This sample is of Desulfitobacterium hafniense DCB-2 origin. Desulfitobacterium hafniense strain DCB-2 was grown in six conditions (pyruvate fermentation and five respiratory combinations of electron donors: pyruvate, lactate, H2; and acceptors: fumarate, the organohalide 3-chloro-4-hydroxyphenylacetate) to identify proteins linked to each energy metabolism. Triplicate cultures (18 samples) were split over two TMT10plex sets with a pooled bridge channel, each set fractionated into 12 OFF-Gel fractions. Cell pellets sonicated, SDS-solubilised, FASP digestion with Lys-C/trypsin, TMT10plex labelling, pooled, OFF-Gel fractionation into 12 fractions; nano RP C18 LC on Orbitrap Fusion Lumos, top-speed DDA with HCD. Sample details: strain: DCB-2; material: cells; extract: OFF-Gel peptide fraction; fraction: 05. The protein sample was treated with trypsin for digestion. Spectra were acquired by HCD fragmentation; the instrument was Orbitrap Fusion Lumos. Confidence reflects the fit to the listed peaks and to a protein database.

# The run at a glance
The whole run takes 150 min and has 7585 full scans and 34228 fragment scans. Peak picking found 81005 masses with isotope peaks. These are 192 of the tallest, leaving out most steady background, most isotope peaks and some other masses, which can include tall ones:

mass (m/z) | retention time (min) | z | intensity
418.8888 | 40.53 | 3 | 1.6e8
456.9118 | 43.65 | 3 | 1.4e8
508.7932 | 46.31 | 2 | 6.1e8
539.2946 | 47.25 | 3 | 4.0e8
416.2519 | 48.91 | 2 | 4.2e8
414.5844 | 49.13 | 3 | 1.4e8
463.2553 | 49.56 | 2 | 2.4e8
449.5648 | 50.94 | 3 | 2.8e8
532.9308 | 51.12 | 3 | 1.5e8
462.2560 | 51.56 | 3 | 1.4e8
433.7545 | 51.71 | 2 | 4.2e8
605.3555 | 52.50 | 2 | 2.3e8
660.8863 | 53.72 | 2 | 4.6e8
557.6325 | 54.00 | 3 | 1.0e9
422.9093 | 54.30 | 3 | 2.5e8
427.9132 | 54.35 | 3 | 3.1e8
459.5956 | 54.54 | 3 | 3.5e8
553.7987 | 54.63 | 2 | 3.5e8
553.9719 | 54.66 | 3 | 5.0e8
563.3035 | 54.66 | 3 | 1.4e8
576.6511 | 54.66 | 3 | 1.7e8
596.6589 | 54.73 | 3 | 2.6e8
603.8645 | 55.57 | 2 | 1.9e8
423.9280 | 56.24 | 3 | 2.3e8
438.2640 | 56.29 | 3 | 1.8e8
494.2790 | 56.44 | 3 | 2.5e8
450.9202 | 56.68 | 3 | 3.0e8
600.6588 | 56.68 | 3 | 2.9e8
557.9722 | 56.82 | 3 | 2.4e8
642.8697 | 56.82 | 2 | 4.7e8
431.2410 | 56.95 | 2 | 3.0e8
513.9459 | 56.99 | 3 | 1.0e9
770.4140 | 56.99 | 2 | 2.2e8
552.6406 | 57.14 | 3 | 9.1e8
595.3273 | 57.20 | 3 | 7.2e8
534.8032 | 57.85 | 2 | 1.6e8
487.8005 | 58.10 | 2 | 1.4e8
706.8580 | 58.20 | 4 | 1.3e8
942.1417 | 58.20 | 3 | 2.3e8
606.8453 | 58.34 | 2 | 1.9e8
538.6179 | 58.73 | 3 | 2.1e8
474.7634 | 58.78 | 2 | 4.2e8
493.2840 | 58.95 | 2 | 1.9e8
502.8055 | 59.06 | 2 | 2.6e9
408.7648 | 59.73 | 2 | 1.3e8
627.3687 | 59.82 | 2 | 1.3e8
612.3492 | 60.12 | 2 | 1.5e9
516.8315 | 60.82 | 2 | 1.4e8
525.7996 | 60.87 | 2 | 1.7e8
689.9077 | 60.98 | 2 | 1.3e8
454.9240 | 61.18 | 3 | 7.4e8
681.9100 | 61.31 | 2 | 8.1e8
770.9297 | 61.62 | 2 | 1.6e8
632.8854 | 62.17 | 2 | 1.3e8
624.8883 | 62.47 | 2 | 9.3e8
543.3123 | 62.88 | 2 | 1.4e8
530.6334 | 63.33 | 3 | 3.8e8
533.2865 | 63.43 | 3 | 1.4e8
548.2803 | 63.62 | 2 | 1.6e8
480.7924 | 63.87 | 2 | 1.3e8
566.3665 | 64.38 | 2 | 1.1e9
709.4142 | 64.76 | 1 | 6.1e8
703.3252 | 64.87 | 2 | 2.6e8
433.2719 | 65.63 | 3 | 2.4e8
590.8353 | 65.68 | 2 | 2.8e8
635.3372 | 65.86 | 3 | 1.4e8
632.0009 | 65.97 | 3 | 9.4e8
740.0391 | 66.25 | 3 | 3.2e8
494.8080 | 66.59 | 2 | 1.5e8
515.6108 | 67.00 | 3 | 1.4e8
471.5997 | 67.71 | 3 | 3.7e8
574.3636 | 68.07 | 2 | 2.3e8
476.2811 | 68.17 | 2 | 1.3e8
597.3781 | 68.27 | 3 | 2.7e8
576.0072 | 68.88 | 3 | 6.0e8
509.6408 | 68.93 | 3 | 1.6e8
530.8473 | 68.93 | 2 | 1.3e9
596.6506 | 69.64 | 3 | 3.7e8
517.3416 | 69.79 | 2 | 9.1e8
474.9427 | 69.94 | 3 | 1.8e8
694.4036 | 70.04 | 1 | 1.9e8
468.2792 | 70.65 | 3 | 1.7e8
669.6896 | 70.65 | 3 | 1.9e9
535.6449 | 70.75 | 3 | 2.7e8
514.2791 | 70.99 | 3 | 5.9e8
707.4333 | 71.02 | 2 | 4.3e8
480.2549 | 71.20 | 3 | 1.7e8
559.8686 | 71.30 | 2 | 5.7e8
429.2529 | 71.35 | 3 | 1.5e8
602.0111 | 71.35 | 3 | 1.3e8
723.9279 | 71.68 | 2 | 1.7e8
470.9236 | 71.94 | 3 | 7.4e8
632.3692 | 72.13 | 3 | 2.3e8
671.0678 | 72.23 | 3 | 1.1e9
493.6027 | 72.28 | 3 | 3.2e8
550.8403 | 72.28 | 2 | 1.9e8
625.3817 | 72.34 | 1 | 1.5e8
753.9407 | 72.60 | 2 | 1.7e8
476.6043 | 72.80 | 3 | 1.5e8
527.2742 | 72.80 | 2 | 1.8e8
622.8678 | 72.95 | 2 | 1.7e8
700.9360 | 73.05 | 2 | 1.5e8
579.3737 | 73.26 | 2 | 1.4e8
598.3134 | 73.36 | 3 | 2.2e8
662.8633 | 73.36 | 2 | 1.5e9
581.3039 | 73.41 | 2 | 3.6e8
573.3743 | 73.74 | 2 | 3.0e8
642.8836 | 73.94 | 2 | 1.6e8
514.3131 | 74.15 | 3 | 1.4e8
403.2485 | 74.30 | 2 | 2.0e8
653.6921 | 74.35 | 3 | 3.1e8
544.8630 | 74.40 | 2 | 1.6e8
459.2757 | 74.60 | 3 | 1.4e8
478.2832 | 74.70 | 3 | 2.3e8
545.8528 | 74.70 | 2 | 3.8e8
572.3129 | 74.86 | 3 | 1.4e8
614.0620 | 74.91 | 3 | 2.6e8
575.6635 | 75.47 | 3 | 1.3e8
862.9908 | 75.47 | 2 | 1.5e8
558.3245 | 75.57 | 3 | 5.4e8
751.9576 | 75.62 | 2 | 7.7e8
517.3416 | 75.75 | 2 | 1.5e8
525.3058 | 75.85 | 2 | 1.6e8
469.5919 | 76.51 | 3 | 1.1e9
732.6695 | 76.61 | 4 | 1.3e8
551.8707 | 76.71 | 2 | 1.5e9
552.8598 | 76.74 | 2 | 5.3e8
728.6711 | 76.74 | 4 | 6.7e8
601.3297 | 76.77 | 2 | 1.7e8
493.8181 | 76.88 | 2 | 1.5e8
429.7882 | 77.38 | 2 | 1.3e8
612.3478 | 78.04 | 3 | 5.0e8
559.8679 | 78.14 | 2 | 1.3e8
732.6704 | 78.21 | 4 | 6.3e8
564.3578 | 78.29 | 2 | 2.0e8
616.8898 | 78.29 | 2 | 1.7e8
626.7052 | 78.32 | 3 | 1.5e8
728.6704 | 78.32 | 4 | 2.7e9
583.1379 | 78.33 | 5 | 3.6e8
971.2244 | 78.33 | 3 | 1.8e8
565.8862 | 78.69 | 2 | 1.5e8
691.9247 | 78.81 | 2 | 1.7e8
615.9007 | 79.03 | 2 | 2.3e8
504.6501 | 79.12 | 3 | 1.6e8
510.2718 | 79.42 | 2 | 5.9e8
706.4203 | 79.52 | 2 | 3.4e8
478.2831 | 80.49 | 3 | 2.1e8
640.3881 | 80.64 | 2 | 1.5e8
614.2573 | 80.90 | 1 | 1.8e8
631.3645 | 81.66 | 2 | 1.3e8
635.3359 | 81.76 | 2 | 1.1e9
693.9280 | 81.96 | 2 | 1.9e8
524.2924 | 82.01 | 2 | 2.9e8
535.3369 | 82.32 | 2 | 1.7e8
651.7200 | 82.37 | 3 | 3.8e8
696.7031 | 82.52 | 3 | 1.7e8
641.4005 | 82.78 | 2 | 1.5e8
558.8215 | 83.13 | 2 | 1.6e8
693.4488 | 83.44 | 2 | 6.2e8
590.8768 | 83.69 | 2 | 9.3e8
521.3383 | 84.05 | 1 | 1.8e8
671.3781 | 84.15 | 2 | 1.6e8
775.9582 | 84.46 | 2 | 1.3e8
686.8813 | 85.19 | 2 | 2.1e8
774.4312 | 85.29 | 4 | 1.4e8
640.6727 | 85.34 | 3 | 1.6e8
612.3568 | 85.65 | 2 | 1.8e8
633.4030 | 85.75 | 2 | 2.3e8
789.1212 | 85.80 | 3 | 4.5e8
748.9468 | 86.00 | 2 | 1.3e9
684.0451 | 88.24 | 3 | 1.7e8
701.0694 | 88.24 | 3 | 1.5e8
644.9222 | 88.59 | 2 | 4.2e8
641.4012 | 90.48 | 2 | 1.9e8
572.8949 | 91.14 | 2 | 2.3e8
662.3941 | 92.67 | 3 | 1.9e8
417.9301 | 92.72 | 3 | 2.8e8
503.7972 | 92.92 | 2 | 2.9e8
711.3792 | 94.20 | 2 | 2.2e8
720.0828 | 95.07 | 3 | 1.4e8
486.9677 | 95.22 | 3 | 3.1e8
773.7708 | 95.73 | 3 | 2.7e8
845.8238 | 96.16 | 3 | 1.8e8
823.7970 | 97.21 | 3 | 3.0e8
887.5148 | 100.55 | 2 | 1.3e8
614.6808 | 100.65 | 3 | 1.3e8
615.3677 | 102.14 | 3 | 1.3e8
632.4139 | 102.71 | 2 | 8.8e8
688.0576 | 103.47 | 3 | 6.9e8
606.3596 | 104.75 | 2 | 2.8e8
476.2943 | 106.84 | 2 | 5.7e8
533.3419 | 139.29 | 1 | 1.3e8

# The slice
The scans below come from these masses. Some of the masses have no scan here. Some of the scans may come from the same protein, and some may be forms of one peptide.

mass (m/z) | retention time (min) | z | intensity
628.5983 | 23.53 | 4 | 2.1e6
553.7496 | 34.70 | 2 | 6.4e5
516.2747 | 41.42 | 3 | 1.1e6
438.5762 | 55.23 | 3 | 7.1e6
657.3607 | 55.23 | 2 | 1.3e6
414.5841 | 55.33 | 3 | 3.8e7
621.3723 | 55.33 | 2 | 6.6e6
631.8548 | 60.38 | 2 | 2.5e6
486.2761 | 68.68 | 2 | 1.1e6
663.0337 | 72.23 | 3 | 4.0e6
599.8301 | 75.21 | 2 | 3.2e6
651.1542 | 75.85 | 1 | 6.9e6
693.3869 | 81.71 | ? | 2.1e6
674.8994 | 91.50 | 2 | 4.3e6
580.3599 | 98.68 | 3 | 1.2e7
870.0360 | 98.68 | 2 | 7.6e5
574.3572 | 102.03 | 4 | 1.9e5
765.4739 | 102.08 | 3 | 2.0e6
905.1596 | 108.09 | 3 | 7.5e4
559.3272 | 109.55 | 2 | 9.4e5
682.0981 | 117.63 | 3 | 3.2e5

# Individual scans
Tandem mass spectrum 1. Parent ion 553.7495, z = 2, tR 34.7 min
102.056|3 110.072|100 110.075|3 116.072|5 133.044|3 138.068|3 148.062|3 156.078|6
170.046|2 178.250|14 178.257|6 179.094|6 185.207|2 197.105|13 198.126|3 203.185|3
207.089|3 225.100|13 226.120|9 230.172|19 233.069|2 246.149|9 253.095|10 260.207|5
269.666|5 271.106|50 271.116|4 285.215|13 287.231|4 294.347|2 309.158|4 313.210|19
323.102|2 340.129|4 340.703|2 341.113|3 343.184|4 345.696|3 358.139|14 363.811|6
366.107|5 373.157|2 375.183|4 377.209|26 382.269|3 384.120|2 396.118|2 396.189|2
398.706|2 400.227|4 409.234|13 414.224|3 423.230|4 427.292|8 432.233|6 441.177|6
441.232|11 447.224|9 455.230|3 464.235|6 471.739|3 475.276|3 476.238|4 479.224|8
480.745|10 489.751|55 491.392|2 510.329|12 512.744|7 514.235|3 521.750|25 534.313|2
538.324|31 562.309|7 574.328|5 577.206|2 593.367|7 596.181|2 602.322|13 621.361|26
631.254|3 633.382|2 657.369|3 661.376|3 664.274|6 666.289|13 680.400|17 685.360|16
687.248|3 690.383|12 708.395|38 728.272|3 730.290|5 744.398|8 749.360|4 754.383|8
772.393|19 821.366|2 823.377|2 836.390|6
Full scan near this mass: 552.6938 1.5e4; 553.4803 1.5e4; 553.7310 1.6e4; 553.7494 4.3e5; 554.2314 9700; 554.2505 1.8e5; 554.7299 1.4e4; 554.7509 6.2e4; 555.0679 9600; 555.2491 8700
Marked peaks: 271.106 = y(2) | 358.139 = y(3) | 730.290 = y(6) | 377.209 = b(1) | 602.322 = b(3) | 749.360 = b(4) | 836.390 = b(5) | 253.095 = y(2)-H2O | 340.129 = y(3)-H2O | 441.177 = y(4)-CH4SO | 666.289 = y(6)-CH4SO | 538.324 = b(3)-CH4SO | 685.360 = b(4)-CH4SO | 772.393 = b(5)-CH4SO | 574.328 = a(3) | 521.750 = precursor-CH4SO(2+) | 373.157 = int. PQM[+15.9949] | 110.072 = imm(H) | 230.172 = intact tag
Proposed peptide: [+229.1629]-M[+15.9949]PQM[+15.9949]SHD, very likely, 95%

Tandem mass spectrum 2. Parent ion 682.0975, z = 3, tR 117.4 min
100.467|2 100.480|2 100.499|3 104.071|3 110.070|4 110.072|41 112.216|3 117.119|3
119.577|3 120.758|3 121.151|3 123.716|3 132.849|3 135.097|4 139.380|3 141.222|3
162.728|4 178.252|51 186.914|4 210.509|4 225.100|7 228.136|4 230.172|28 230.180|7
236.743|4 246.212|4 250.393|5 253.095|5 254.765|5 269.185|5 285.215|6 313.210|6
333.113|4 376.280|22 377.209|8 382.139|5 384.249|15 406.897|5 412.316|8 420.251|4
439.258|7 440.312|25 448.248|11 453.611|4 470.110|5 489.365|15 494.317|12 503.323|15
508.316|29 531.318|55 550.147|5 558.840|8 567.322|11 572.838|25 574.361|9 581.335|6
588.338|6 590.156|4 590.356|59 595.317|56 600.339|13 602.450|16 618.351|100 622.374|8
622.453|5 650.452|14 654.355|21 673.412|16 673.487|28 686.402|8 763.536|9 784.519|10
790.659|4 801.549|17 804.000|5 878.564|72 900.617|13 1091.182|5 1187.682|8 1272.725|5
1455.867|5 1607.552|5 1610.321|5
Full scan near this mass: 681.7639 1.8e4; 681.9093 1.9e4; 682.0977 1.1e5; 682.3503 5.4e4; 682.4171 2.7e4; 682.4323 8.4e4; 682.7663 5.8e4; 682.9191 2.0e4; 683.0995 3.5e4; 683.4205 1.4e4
Marked peaks: 376.280 = y(1) | 489.365 = y(2) | 602.450 = y(3) | 673.487 = y(4) | 801.549 = y(5) | 900.617 = y(6) | 440.312 = b(2) | 650.452 = b(4) | 763.536 = b(5) | 878.564 = b(6) | 508.316 = b(7)(2+) | 572.838 = b(8)(2+) | 622.374 = b(9)(2+) | 686.402 = b(10)(2+) | 784.519 = y(5)-NH3 | 412.316 = a(2) | 622.453 = a(4) | 382.139 = int. DHE | 439.258 = int. PLLD | 110.072 = imm(H) | 230.172 = intact tag
Proposed peptide: [+229.1629]-PIPLLDHEVQAILK[+229.1629], near certain, 99%

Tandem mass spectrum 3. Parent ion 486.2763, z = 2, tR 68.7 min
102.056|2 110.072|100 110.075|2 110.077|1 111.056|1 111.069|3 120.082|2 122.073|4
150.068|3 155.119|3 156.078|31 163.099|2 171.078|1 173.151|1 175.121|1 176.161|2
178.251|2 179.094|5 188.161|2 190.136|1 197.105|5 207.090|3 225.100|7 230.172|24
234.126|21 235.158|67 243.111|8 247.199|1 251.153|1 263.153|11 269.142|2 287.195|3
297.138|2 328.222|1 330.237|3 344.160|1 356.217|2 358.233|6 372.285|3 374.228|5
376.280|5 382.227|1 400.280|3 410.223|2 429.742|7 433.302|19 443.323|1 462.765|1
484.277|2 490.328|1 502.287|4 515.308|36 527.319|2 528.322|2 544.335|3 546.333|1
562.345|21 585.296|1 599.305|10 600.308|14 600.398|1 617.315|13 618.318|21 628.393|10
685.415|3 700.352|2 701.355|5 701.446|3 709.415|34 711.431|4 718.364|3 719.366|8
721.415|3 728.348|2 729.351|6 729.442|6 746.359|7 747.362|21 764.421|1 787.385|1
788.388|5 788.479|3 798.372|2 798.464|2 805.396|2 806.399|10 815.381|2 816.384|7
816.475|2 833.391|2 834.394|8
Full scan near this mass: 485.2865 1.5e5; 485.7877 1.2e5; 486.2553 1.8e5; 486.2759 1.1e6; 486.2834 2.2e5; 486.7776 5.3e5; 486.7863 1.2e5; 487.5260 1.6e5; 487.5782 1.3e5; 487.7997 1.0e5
Marked peaks: 156.078 = y(1) | 243.111 = y(2) | 344.160 = y(3) | 287.195 = b(1) | 400.280 = b(2) | 515.308 = b(3) | 628.393 = b(4) | 729.442 = b(5) | 816.475 = b(6) | 225.100 = y(2)-H2O | 711.431 = b(5)-H2O | 798.464 = b(6)-H2O | 372.285 = a(2) | 600.398 = a(4) | 701.446 = a(5) | 788.479 = a(6) | 110.072 = imm(H) | 230.172 = intact tag
Proposed peptide: [+229.1629]-GIDLTSH, near certain, 98%

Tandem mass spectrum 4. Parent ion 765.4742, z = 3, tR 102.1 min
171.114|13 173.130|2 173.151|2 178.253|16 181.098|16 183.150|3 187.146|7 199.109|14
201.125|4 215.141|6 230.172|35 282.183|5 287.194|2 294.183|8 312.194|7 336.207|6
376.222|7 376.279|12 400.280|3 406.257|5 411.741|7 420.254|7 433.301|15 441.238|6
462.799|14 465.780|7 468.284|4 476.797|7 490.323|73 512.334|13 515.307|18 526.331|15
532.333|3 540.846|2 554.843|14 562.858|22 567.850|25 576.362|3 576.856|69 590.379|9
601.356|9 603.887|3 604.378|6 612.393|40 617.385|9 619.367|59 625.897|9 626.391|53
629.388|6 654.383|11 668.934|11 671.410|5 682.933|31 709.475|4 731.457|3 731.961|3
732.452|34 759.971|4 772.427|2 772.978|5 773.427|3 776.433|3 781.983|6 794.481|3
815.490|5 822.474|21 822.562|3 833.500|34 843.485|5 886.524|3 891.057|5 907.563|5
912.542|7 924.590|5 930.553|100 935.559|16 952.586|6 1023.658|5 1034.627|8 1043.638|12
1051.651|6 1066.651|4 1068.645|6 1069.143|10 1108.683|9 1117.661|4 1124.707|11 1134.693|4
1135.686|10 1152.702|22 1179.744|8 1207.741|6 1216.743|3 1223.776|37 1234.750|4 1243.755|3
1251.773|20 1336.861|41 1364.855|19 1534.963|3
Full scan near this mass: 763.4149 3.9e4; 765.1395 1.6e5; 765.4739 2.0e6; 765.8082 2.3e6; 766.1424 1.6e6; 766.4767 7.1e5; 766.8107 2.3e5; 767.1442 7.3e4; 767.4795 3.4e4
Marked peaks: 376.279 = y(1) | 433.301 = y(2) | 490.323 = y(3) | 619.367 = y(4) | 732.452 = y(5) | 833.500 = y(6) | 930.553 = y(7) | 465.780 = y(7)(2+) | 1043.638 = y(8) | 1243.755 = y(10) | 287.194 = b(1) | 400.280 = b(2) | 515.307 = b(3) | 671.410 = b(4) | 336.207 = b(4)(2+) | 420.254 = b(6)(2+) | 952.586 = b(7) | 476.797 = b(7)(2+) | 1051.651 = b(8) | 526.331 = b(8)(2+) | 1152.702 = b(9) | 576.856 = b(9)(2+) | 1251.773 = b(10) | 626.391 = b(10)(2+) | 1364.855 = b(11) | 682.933 = b(11)(2+) | 731.457 = b(12)(2+) | 781.983 = b(13)(2+) | 601.356 = y(4)-H2O | 815.490 = y(6)-H2O | 912.542 = y(7)-H2O | 1124.707 = y(9)-H2O | 562.858 = y(9)-H2O(2+) | 654.383 = b(4)-NH3 | 376.222 = b(5)-NH3(2+) | 822.474 = b(6)-NH3 | 411.741 = b(6)-NH3(2+) | 935.559 = b(7)-NH3 | 468.284 = b(7)-NH3(2+) | 1034.627 = b(8)-NH3 | 1134.693 = b(9)-H2O | 1135.686 = b(9)-NH3 | 567.850 = b(9)-H2O(2+) | 1234.750 = b(10)-NH3 | 617.385 = b(10)-H2O(2+) | 772.978 = b(13)-H2O(2+) | 924.590 = a(7) | 1023.658 = a(8) | 1223.776 = a(10) | 1336.861 = a(11) | 171.114 = int. PT-CO | 173.130 = int. VT-CO | 181.098 = int. PT-H2O | 187.146 = int. TL-CO | 199.109 = int. PT | 201.125 = int. VT | 215.141 = int. TL | 282.183 = int. PAI | 294.183 = int. LPT-H2O | 312.194 = int. LPT | 441.238 = int. PTLE | 230.172 = intact tag | 731.961 = b(12)(2+) M+1
Proposed peptide: [+229.1629]-GIDRPAIVTVLPTLEGGK[+229.1629], near certain, 99%

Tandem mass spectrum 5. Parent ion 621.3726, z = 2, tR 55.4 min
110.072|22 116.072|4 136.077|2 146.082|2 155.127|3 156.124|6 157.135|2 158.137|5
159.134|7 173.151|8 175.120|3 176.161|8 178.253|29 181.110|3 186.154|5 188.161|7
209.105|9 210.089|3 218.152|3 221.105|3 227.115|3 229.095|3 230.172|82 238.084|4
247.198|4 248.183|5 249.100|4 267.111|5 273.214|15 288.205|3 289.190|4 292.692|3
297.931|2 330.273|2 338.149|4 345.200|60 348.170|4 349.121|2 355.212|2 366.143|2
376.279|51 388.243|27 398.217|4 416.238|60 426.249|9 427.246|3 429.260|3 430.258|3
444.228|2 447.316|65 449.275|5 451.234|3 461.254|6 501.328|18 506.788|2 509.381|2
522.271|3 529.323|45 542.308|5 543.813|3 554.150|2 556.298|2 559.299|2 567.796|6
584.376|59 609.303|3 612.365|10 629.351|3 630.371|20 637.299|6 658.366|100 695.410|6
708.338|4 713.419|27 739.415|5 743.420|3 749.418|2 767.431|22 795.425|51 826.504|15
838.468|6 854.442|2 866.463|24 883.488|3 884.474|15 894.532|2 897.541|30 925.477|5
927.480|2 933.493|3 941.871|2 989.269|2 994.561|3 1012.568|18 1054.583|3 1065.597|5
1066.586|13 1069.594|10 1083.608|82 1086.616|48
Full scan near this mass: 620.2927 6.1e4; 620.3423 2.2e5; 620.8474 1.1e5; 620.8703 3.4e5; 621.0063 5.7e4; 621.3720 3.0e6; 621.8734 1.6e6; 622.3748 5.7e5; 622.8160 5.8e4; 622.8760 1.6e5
Marked peaks: 376.279 = y(1) | 447.316 = y(2) | 584.376 = y(3) | 713.419 = y(4) | 826.504 = y(5) | 897.541 = y(6) | 449.275 = y(6)(2+) | 345.200 = b(1) | 416.238 = b(2) | 529.323 = b(3) | 658.366 = b(4) | 795.425 = b(5) | 398.217 = b(5)(2+) | 866.463 = b(6) | 695.410 = y(4)-H2O | 388.243 = a(2) | 501.328 = a(3) | 630.371 = a(4) | 767.431 = a(5) | 838.468 = a(6) | 612.365 = precursor-H2O(2+) | 181.110 = int. HA-CO | 209.105 = int. HA | 249.100 = int. EH-H2O | 267.111 = int. EH | 338.149 = int. EHA | 451.234 = int. ALEH | 110.072 = imm(H) | 230.172 = intact tag
Proposed peptide: [+229.1629]-DALEHAK[+229.1629], near certain, 98%

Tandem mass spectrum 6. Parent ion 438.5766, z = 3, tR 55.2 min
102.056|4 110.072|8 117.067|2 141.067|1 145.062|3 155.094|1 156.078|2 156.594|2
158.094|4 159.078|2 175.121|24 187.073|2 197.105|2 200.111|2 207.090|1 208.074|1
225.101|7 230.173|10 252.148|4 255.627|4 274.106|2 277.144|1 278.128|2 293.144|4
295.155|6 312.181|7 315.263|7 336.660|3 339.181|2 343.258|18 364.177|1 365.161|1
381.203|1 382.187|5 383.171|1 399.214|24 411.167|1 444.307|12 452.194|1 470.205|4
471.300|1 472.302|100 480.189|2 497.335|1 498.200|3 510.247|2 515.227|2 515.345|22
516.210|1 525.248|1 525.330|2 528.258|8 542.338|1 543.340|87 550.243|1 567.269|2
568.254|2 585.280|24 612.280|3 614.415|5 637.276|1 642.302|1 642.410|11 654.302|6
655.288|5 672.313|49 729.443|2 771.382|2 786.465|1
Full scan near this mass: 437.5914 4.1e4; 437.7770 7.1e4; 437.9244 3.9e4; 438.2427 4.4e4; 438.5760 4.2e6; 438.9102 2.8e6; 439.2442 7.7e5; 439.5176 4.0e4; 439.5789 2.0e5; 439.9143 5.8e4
Marked peaks: 175.121 = y(1) | 312.181 = y(2) | 156.594 = y(2)(2+) | 399.214 = y(3) | 200.111 = y(3)(2+) | 528.258 = y(4) | 585.280 = y(5) | 293.144 = y(5)(2+) | 672.313 = y(6) | 336.660 = y(6)(2+) | 771.382 = y(7) | 343.258 = b(1) | 472.302 = b(2) | 543.340 = b(3) | 642.410 = b(4) | 729.443 = b(5) | 786.465 = b(6) | 158.094 = y(1)-NH3 | 295.155 = y(2)-NH3 | 381.203 = y(3)-H2O | 382.187 = y(3)-NH3 | 510.247 = y(4)-H2O | 255.627 = y(4)-H2O(2+) | 567.269 = y(5)-H2O | 568.254 = y(5)-NH3 | 654.302 = y(6)-H2O | 655.288 = y(6)-NH3 | 525.330 = b(3)-H2O | 315.263 = a(1) | 444.307 = a(2) | 515.345 = a(3) | 614.415 = a(4) | 117.067 = int. SG-CO | 145.062 = int. SG | 159.078 = int. GE-CO | 187.073 = int. GE | 197.105 = int. SH-CO | 207.090 = int. SH-H2O | 225.101 = int. SH | 274.106 = int. SGE | 411.167 = int. GESH | 102.056 = imm(E) | 110.072 = imm(H) | 230.173 = intact tag
Proposed peptide: [+229.1629]-LQ[+0.9840]AVSGESHR, near certain, 99%

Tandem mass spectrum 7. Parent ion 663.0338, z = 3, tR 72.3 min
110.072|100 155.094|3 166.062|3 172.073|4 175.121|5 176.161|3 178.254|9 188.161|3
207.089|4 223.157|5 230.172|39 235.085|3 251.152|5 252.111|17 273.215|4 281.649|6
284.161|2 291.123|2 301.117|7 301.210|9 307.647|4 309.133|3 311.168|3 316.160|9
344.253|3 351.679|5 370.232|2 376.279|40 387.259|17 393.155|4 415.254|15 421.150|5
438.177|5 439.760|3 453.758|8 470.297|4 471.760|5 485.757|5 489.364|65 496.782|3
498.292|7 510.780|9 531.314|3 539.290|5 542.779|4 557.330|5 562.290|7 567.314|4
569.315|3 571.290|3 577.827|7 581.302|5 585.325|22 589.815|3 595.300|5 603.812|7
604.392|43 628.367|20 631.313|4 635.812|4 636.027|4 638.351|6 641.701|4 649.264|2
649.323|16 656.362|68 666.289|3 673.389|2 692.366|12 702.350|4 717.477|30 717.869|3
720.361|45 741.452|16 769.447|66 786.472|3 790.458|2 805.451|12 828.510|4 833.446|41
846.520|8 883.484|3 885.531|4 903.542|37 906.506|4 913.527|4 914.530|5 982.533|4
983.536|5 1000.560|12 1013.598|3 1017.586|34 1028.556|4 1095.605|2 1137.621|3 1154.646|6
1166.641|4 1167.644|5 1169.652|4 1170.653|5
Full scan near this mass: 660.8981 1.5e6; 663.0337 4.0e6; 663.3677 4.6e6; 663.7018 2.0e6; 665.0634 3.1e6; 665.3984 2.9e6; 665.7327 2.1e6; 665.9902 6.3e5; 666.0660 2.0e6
Marked peaks: 376.279 = y(1) | 489.364 = y(2) | 604.392 = y(3) | 717.477 = y(4) | 846.520 = y(5) | 903.542 = y(6) | 1017.586 = y(7) | 1154.646 = y(8) | 577.827 = y(8)(2+) | 301.210 = b(1) | 415.254 = b(2) | 562.290 = b(3) | 649.323 = b(4) | 720.361 = b(5) | 833.446 = b(6) | 485.757 = b(7)(2+) | 542.779 = b(8)(2+) | 571.290 = b(9)(2+) | 635.812 = b(10)(2+) | 828.510 = y(5)-H2O | 885.531 = y(6)-H2O | 1000.560 = y(7)-NH3 | 1137.621 = y(8)-NH3 | 569.315 = y(8)-NH3(2+) | 498.292 = b(3)-CH4SO | 585.325 = b(4)-CH4SO | 631.313 = b(4)-H2O | 656.362 = b(5)-CH4SO | 702.350 = b(5)-H2O | 769.447 = b(6)-CH4SO | 906.506 = b(7)-CH4SO | 273.215 = a(1) | 387.259 = a(2) | 692.366 = a(5) | 805.451 = a(6) | 641.701 = precursor-CH4SO(3+) | 172.073 = int. NG | 223.157 = int. LH-CO | 251.152 = int. LH | 252.111 = int. HN | 301.117 = int. NGE | 309.133 = int. HNG | 438.177 = int. HNGE | 110.072 = imm(H) | 230.172 = intact tag
Proposed peptide: [+229.1629]-ANM[+15.9949]SALHNGEIDLK[+229.1629], near certain, 99%

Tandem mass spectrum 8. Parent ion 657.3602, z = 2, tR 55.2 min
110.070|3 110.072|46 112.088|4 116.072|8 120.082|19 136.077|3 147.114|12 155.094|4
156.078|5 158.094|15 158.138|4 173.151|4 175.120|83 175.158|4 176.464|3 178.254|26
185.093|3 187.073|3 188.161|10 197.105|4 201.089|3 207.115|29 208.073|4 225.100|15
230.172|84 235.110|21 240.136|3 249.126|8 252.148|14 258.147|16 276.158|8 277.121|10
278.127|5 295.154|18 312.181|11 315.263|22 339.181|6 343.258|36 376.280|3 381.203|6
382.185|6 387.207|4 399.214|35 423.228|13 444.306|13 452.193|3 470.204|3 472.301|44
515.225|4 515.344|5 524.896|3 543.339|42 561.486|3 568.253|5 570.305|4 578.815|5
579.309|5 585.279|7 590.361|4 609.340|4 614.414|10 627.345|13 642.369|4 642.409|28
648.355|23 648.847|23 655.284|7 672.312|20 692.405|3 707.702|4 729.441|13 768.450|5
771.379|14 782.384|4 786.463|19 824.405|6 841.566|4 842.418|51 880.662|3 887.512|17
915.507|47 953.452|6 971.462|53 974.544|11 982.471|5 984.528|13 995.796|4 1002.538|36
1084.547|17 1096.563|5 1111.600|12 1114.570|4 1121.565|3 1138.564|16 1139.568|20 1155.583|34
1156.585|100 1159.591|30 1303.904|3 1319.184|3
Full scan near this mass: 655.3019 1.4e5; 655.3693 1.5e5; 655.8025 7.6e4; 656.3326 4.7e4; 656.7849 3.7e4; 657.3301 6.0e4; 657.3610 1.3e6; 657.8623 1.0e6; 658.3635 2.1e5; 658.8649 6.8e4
The same neutral mass as scan 6, in a different charge state and at about the same time. The peaks in common include scan 6's b(5), b(6), y(1), y(2), y(3), y(5), y(6) and y(7).
Marked peaks: 175.120 = y(1) | 312.181 = y(2) | 399.214 = y(3) | 585.279 = y(5) | 672.312 = y(6) | 771.379 = y(7) | 842.418 = y(8) | 971.462 = y(9) | 343.258 = b(1) | 472.301 = b(2) | 543.339 = b(3) | 642.409 = b(4) | 729.441 = b(5) | 786.463 = b(6) | 915.507 = b(7) | 1002.538 = b(8) | 570.305 = b(9)(2+) | 158.094 = y(1)-NH3 | 295.154 = y(2)-NH3 | 381.203 = y(3)-H2O | 382.185 = y(3)-NH3 | 568.253 = y(5)-NH3 | 655.284 = y(6)-NH3 | 824.405 = y(8)-H2O | 953.452 = y(9)-H2O | 768.450 = b(6)-H2O | 984.528 = b(8)-H2O | 315.263 = a(1) | 444.306 = a(2) | 515.344 = a(3) | 614.414 = a(4) | 887.512 = a(7) | 974.544 = a(8) | 648.355 = precursor-H2O(2+) | 648.847 = precursor-NH3(2+) | 187.073 = int. GE | 197.105 = int. SH-CO | 201.089 = int. Q[+0.9840]A | 225.100 = int. SH | 240.136 = int. AVS-H2O | 258.147 = int. AVS | 110.072 = imm(H) | 112.088 = imm(R-NH3) | 230.172 = intact tag
Proposed peptide: [+229.1629]-LQ[+0.9840]AVSGESHR, near certain, 99%

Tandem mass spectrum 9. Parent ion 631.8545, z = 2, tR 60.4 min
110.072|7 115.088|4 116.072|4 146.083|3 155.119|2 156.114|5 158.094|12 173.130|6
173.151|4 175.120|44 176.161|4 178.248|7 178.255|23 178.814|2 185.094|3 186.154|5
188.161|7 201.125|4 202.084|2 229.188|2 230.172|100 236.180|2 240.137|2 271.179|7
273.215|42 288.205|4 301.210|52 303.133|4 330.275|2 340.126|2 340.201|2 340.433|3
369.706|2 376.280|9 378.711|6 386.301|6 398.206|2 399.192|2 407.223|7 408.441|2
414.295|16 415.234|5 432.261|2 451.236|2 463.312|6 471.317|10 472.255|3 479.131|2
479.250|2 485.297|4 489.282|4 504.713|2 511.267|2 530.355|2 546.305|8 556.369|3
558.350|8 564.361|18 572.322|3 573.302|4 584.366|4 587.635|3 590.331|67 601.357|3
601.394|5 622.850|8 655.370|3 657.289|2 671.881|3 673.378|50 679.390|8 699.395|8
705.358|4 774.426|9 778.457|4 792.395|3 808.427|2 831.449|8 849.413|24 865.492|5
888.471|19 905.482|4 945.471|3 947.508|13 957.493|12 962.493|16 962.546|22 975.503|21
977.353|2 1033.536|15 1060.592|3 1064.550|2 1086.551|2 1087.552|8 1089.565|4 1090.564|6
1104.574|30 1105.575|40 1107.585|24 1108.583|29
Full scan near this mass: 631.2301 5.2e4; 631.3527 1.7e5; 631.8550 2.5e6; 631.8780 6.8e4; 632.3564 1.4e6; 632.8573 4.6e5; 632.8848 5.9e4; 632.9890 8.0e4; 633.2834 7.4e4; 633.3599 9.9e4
Marked peaks: 175.120 = y(1) | 288.205 = y(2) | 432.261 = y(4) | 489.282 = y(5) | 590.331 = y(6) | 705.358 = y(7) | 792.395 = y(8) | 849.413 = y(9) | 962.493 = y(10) | 301.210 = b(1) | 414.295 = b(2) | 471.317 = b(3) | 558.350 = b(4) | 673.378 = b(5) | 774.426 = b(6) | 831.449 = b(7) | 888.471 = b(8) | 975.503 = b(9) | 158.094 = y(1)-NH3 | 271.179 = y(2)-NH3 | 415.234 = y(4)-NH3 | 472.255 = y(5)-NH3 | 572.322 = y(6)-H2O | 573.302 = y(6)-NH3 | 945.471 = y(10)-NH3 | 655.370 = b(5)-H2O | 957.493 = b(9)-H2O | 273.215 = a(1) | 386.301 = a(2) | 530.355 = a(4) | 947.508 = a(9) | 622.850 = precursor-H2O(2+) | 173.130 = int. SI-CO | 201.125 = int. SI | 202.084 = int. GGS | 303.133 = int. TGGS | 230.172 = intact tag
Proposed peptide: [+229.1629]-ALGSDTGGSIR, near certain, 99%

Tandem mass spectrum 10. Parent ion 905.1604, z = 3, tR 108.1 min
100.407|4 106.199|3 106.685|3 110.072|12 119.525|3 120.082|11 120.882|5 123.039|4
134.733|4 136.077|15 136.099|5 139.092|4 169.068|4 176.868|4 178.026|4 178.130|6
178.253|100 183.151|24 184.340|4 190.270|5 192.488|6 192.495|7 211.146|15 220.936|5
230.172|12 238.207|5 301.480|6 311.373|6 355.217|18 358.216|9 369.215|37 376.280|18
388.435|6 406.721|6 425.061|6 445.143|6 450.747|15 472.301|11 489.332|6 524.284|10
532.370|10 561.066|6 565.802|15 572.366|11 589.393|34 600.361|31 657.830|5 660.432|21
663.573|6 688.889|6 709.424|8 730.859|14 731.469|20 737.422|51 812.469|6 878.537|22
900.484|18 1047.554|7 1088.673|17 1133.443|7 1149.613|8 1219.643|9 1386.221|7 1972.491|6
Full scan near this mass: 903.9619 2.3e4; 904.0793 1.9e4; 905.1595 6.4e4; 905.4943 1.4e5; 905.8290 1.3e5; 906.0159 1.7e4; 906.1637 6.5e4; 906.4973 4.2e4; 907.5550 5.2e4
Marked peaks: 376.280 = y(1) | 532.370 = y(3) | 589.393 = y(4) | 660.432 = y(5) | 731.469 = y(6) | 878.537 = y(7) | 1088.673 = y(9) | 472.301 = b(2) | 600.361 = b(3) | 737.422 = b(4) | 369.215 = b(4)(2+) | 900.484 = b(5) | 450.747 = b(5)(2+) | 1047.554 = b(6) | 524.284 = b(6)(2+) | 1219.643 = b(8) | 565.802 = b(7)-H2O(2+) | 730.859 = b(11)-H2O(2+) | 572.366 = a(3) | 709.424 = a(4) | 183.151 = int. PI-CO | 211.146 = int. PI | 358.216 = int. FPI | 110.072 = imm(H) | 120.082 = imm(F) | 136.077 = imm(Y) | 230.172 = intact tag
Proposed peptide: [+229.1629]-IEQHYFTAGDSFPIFAAGGVK[+229.1629], near certain, 99%

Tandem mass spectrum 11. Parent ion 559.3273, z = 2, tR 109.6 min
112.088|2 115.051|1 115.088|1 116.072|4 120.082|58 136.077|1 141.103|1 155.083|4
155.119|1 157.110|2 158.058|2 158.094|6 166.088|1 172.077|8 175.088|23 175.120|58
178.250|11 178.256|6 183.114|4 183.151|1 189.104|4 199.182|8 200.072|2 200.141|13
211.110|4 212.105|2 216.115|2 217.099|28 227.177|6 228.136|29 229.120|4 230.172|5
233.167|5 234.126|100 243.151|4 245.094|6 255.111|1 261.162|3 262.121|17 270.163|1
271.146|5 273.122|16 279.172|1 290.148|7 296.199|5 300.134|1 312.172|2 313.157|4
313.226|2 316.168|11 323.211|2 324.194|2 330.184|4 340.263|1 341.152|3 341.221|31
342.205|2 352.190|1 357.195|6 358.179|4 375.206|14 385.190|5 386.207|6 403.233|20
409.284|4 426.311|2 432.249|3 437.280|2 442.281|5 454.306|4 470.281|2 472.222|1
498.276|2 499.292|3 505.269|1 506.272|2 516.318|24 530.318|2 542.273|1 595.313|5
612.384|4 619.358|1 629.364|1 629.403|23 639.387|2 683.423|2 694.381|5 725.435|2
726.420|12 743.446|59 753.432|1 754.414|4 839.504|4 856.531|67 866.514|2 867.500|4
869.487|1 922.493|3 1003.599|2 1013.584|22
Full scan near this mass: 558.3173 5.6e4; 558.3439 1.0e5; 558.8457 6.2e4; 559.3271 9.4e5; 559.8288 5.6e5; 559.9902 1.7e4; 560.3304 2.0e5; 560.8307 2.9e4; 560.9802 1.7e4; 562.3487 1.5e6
Marked peaks: 175.120 = y(1) | 290.148 = y(2) | 403.233 = y(3) | 516.318 = y(4) | 629.403 = y(5) | 743.446 = y(6) | 856.531 = y(7) | 1003.599 = y(8) | 262.121 = b(2) | 375.206 = b(3) | 157.110 = y(1)-H2O | 158.094 = y(1)-NH3 | 273.122 = y(2)-NH3 | 386.207 = y(3)-NH3 | 499.292 = y(4)-NH3 | 725.435 = y(6)-H2O | 726.420 = y(6)-NH3 | 839.504 = y(7)-NH3 | 245.094 = b(2)-NH3 | 357.195 = b(3)-H2O | 358.179 = b(3)-NH3 | 472.222 = b(4)-NH3 | 234.126 = a(2) | 199.182 = int. LL-CO | 200.141 = int. LN-CO | 227.177 = int. LL | 228.136 = int. LN | 229.120 = int. ID | 233.167 = int. FL-CO | 261.162 = int. FL | 340.263 = int. LLI | 341.221 = int. LNL | 342.205 = int. LID | 454.306 = int. LNLL | 112.088 = imm(R-NH3) | 120.082 = imm(F)
Proposed peptide: NFLNLLIDR, near certain, 99%

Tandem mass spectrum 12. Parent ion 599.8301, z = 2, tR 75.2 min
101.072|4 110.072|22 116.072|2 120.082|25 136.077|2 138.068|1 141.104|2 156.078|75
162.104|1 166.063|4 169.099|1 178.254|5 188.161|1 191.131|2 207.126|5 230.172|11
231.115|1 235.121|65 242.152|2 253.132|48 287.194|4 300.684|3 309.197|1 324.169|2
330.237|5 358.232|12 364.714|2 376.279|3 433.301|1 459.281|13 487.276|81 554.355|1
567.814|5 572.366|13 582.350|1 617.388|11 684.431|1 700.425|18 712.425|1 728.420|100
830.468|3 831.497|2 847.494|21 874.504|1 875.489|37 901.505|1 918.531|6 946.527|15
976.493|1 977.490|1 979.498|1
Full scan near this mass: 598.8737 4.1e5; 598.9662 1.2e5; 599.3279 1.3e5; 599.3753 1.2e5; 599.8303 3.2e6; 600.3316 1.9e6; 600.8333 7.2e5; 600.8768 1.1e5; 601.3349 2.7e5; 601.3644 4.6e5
Marked peaks: 156.078 = y(1) | 253.132 = y(2) | 324.169 = y(3) | 287.194 = b(1) | 358.232 = b(2) | 487.276 = b(3) | 728.420 = b(5) | 875.489 = b(6) | 946.527 = b(7) | 138.068 = y(1)-H2O | 235.121 = y(2)-H2O | 582.350 = b(4)-H2O | 330.237 = a(2) | 459.281 = a(3) | 700.425 = a(5) | 847.494 = a(6) | 918.531 = a(7) | 141.104 = int. AP-CO | 169.099 = int. AP | 242.152 = int. IQ | 101.072 = imm(Q) | 110.072 = imm(H) | 120.082 = imm(F) | 230.172 = intact tag
Proposed peptide: [+229.1629]-GAEIQFAPH, near certain, 99%

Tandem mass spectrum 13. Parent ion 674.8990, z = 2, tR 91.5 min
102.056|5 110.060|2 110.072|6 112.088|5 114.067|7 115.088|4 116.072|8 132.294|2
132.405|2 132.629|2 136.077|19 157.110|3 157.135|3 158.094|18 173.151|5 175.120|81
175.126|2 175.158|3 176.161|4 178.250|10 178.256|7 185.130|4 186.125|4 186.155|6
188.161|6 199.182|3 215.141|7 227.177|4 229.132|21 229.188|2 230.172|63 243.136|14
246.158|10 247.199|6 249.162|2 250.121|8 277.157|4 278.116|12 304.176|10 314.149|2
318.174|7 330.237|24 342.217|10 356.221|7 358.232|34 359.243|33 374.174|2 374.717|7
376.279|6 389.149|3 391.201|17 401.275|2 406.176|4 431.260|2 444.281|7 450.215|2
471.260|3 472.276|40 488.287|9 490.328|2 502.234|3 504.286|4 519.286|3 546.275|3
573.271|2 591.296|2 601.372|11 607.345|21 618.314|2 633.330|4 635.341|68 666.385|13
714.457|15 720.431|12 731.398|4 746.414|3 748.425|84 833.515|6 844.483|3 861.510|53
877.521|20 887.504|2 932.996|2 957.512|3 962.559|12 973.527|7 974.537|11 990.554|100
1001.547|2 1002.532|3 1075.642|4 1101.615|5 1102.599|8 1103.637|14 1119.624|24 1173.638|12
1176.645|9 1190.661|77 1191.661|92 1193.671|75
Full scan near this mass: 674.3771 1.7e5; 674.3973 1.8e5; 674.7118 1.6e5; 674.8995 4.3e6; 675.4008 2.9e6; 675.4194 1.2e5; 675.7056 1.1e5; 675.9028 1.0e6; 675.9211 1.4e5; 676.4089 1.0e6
Marked peaks: 175.120 = y(1) | 246.158 = y(2) | 359.243 = y(3) | 488.287 = y(4) | 601.372 = y(5) | 714.457 = y(6) | 877.521 = y(7) | 358.232 = b(1) | 472.276 = b(2) | 635.341 = b(3) | 748.425 = b(4) | 861.510 = b(5) | 990.554 = b(6) | 1103.637 = b(7) | 157.110 = y(1)-H2O | 158.094 = y(1)-NH3 | 229.132 = y(2)-NH3 | 342.217 = y(3)-NH3 | 471.260 = y(4)-NH3 | 974.537 = y(8)-NH3 | 618.314 = b(3)-NH3 | 731.398 = b(4)-NH3 | 844.483 = b(5)-NH3 | 973.527 = b(6)-NH3 | 330.237 = a(1) | 444.281 = a(2) | 607.345 = a(3) | 720.431 = a(4) | 833.515 = a(5) | 962.559 = a(6) | 1075.642 = a(7) | 666.385 = precursor-NH3(2+) | 157.135 = int. IA-CO | 185.130 = int. IA | 199.182 = int. LL-CO | 215.141 = int. LE-CO | 227.177 = int. LL | 243.136 = int. LE | 249.162 = int. YL-CO | 250.121 = int. NY-CO | 277.157 = int. YL | 278.116 = int. NY | 356.221 = int. LLE | 391.201 = int. NYL | 504.286 = int. NYLL | 519.286 = int. YLLE | 102.056 = imm(E) | 112.088 = imm(R-NH3) | 136.077 = imm(Y) | 230.172 = intact tag
Proposed peptide: [+229.1629]-QNYLLEIAR, near certain, 99%

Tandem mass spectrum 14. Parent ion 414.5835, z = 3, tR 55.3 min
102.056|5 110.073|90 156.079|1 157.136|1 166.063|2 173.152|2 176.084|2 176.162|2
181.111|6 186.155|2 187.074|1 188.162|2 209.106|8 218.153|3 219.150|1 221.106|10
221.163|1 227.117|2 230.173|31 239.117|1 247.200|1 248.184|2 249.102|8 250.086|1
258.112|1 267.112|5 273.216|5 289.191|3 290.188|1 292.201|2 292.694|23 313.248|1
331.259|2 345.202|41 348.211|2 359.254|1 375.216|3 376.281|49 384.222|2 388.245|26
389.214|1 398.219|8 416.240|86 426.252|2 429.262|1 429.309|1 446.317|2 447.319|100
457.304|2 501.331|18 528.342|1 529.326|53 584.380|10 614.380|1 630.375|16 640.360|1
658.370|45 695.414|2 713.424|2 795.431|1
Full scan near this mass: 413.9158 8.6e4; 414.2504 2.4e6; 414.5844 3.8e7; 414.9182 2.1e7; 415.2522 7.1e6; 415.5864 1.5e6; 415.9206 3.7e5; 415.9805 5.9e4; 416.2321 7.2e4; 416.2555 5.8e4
The same neutral mass as scan 5, in a different charge state and at about the same time. Shared peaks include scan 5's b(3), b(4), b(5), b(5)(2+), y(1), y(2), y(3) and y(4).
Marked peaks: 376.281 = y(1) | 447.319 = y(2) | 584.380 = y(3) | 292.694 = y(3)(2+) | 713.424 = y(4) | 345.202 = b(1) | 416.240 = b(2) | 529.326 = b(3) | 658.370 = b(4) | 795.431 = b(5) | 398.219 = b(5)(2+) | 359.254 = y(1)-NH3 | 429.309 = y(2)-H2O | 695.414 = y(4)-H2O | 348.211 = y(4)-H2O(2+) | 640.360 = b(4)-H2O | 389.214 = b(5)-H2O(2+) | 388.245 = a(2) | 501.331 = a(3) | 630.375 = a(4) | 181.111 = int. HA-CO | 209.106 = int. HA | 239.117 = int. EH-CO | 249.102 = int. EH-H2O | 267.112 = int. EH | 102.056 = imm(E) | 110.073 = imm(H) | 230.173 = intact tag
Proposed peptide: [+229.1629]-DALEHAK[+229.1629], near certain, 99%

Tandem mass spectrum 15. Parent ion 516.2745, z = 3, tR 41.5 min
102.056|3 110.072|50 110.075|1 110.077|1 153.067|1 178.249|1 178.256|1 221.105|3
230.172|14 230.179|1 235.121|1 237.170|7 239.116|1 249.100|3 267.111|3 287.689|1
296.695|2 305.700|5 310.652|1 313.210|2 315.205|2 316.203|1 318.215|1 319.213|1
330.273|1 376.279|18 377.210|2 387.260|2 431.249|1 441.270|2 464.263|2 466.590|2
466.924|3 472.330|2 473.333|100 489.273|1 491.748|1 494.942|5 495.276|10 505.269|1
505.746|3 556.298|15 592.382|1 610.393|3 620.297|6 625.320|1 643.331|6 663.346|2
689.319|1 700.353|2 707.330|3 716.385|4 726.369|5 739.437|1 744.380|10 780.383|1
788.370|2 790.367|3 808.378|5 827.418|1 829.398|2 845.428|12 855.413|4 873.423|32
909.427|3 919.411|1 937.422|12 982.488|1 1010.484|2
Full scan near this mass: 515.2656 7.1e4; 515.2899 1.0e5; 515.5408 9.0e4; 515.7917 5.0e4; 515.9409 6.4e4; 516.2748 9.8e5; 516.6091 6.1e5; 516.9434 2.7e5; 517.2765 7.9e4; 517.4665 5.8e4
Marked peaks: 376.279 = y(1) | 473.333 = y(2) | 237.170 = y(2)(2+) | 610.393 = y(3) | 305.700 = y(3)(2+) | 739.437 = y(4) | 464.263 = y(6)(2+) | 377.210 = b(1) | 505.269 = b(2) | 620.297 = b(3) | 707.330 = b(4) | 808.378 = b(5) | 937.422 = b(6) | 592.382 = y(3)-H2O | 441.270 = b(2)-CH4SO | 556.298 = b(3)-CH4SO | 643.331 = b(4)-CH4SO | 689.319 = b(4)-H2O | 744.380 = b(5)-CH4SO | 790.367 = b(5)-H2O | 873.423 = b(6)-CH4SO | 919.411 = b(6)-H2O | 1010.484 = b(7)-CH4SO | 780.383 = a(5) | 909.427 = a(6) | 494.942 = precursor-CH4SO(3+) | 235.121 = int. HP | 239.116 = int. EH-CO | 249.100 = int. EH-H2O | 267.111 = int. EH | 102.056 = imm(E) | 110.072 = imm(H) | 230.172 = intact tag
Proposed peptide: [+229.1629]-M[+15.9949]QDSTEHPK[+229.1629], near certain, 99%

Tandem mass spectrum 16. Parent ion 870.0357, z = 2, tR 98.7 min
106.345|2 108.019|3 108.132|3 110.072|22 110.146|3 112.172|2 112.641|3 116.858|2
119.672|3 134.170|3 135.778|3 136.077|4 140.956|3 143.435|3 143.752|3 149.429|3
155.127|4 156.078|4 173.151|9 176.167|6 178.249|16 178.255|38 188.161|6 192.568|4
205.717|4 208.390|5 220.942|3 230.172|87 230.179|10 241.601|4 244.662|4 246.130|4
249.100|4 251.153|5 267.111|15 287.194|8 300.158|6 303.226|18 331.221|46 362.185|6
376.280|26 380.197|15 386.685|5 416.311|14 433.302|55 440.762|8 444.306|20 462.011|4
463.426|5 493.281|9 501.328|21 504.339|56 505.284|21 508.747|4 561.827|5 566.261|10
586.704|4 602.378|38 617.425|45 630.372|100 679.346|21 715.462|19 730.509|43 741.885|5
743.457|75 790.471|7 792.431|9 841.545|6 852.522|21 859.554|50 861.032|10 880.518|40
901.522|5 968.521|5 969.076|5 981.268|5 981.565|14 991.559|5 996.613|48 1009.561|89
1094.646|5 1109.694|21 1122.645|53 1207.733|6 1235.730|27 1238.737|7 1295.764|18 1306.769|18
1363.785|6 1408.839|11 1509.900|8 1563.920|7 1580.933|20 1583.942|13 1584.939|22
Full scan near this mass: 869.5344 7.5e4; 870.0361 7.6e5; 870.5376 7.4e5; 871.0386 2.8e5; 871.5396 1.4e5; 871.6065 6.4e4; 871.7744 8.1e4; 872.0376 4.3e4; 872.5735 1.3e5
Marked peaks: 376.280 = y(1) | 433.302 = y(2) | 504.339 = y(3) | 617.425 = y(4) | 730.509 = y(5) | 859.554 = y(6) | 996.613 = y(7) | 1109.694 = y(8) | 1238.737 = y(9) | 1295.764 = y(10) | 1408.839 = y(11) | 331.221 = b(1) | 444.306 = b(2) | 501.328 = b(3) | 630.372 = b(4) | 743.457 = b(5) | 880.518 = b(6) | 440.762 = b(6)(2+) | 1009.561 = b(7) | 505.284 = b(7)(2+) | 1122.645 = b(8) | 561.827 = b(8)(2+) | 1235.730 = b(9) | 1306.769 = b(10) | 1363.785 = b(11) | 841.545 = y(6)-H2O | 991.559 = b(7)-H2O | 303.226 = a(1) | 416.311 = a(2) | 602.378 = a(4) | 715.462 = a(5) | 852.522 = a(6) | 981.565 = a(7) | 1094.646 = a(8) | 1207.733 = a(9) | 861.032 = precursor-H2O(2+) | 249.100 = int. HE-H2O | 251.153 = int. LH | 267.111 = int. HE | 300.158 = int. IGE | 362.185 = int. ELH-H2O | 380.197 = int. ELH | 493.281 = int. LHEL | 110.072 = imm(H) | 230.172 = intact tag
Proposed peptide: [+229.1629]-TIGELHELLAGK[+229.1629], near certain, 99%

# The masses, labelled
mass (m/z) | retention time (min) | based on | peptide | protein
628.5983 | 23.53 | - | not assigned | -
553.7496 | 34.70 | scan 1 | [+229.1629]-M[+15.9949]PQM[+15.9949]SHD | Nitrilase/cyanide hydratase and apolipoprotein N-acyltransferase (B8G0R3)
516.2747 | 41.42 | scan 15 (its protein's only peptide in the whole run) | [+229.1629]-M[+15.9949]QDSTEHPK[+229.1629] | Stage 0 sporulation protein A homolog (B8FPP7) (rests on one peptide)
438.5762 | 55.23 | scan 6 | [+229.1629]-LQ[+0.9840]AVSGESHR | LUD domain-containing protein (B8G046)
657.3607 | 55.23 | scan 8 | [+229.1629]-LQ[+0.9840]AVSGESHR | LUD domain-containing protein (B8G046)
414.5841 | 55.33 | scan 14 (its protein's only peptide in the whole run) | [+229.1629]-DALEHAK[+229.1629] | DUF3786 domain-containing protein (B8FV80) (rests on one peptide)
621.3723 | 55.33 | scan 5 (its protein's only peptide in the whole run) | [+229.1629]-DALEHAK[+229.1629] | DUF3786 domain-containing protein (B8FV80) (rests on one peptide)
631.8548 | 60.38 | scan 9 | [+229.1629]-ALGSDTGGSIR | gatA
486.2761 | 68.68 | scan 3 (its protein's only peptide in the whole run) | [+229.1629]-GIDLTSH | Protein tyrosine phosphatase (B8FZ72) (rests on one peptide)
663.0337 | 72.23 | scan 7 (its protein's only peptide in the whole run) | [+229.1629]-ANM[+15.9949]SALHNGEIDLK[+229.1629] | Anti-sigma-W factor RsiW (B8FSR9) (rests on one peptide)
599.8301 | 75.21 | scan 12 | [+229.1629]-GAEIQFAPH | Nitrilase/cyanide hydratase and apolipoprotein N-acyltransferase (B8G0R3)
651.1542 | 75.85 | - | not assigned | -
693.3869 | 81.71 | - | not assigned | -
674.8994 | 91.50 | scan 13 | [+229.1629]-QNYLLEIAR | atpH
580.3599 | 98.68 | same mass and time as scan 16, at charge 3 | [+229.1629]-TIGELHELLAGK[+229.1629] | gatA
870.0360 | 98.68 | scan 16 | [+229.1629]-TIGELHELLAGK[+229.1629] | gatA
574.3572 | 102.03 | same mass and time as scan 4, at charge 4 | [+229.1629]-GIDRPAIVTVLPTLEGGK[+229.1629] | plsX
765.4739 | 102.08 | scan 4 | [+229.1629]-GIDRPAIVTVLPTLEGGK[+229.1629] | plsX
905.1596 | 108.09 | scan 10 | [+229.1629]-IEQHYFTAGDSFPIFAAGGVK[+229.1629] | Nitrilase/cyanide hydratase and apolipoprotein N-acyltransferase (B8G0R3)
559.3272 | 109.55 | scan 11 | NFLNLLIDR | atpH
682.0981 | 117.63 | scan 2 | [+229.1629]-PIPLLDHEVQAILK[+229.1629] | nusG

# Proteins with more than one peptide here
- Scans 1, 10 and 12: 3 peptides of Nitrilase/cyanide hydratase and apolipoprotein N-acyltransferase (Dhaf_0264, B8G0R3). These scans cover residues 120-140, 162-170 and 283-289 of its 289 residues.
- Scans 9 and 16: 2 peptides of Glutamyl-tRNA(Gln) amidotransferase subunit A (gatA, B8FP46). These scans cover residues 7-18 and 170-180 of its 491 residues.
- Scans 11 and 13: 2 peptides of ATP synthase subunit delta (atpH, B8FZ37). These scans cover residues 75-83 and 86-94 of its 178 residues.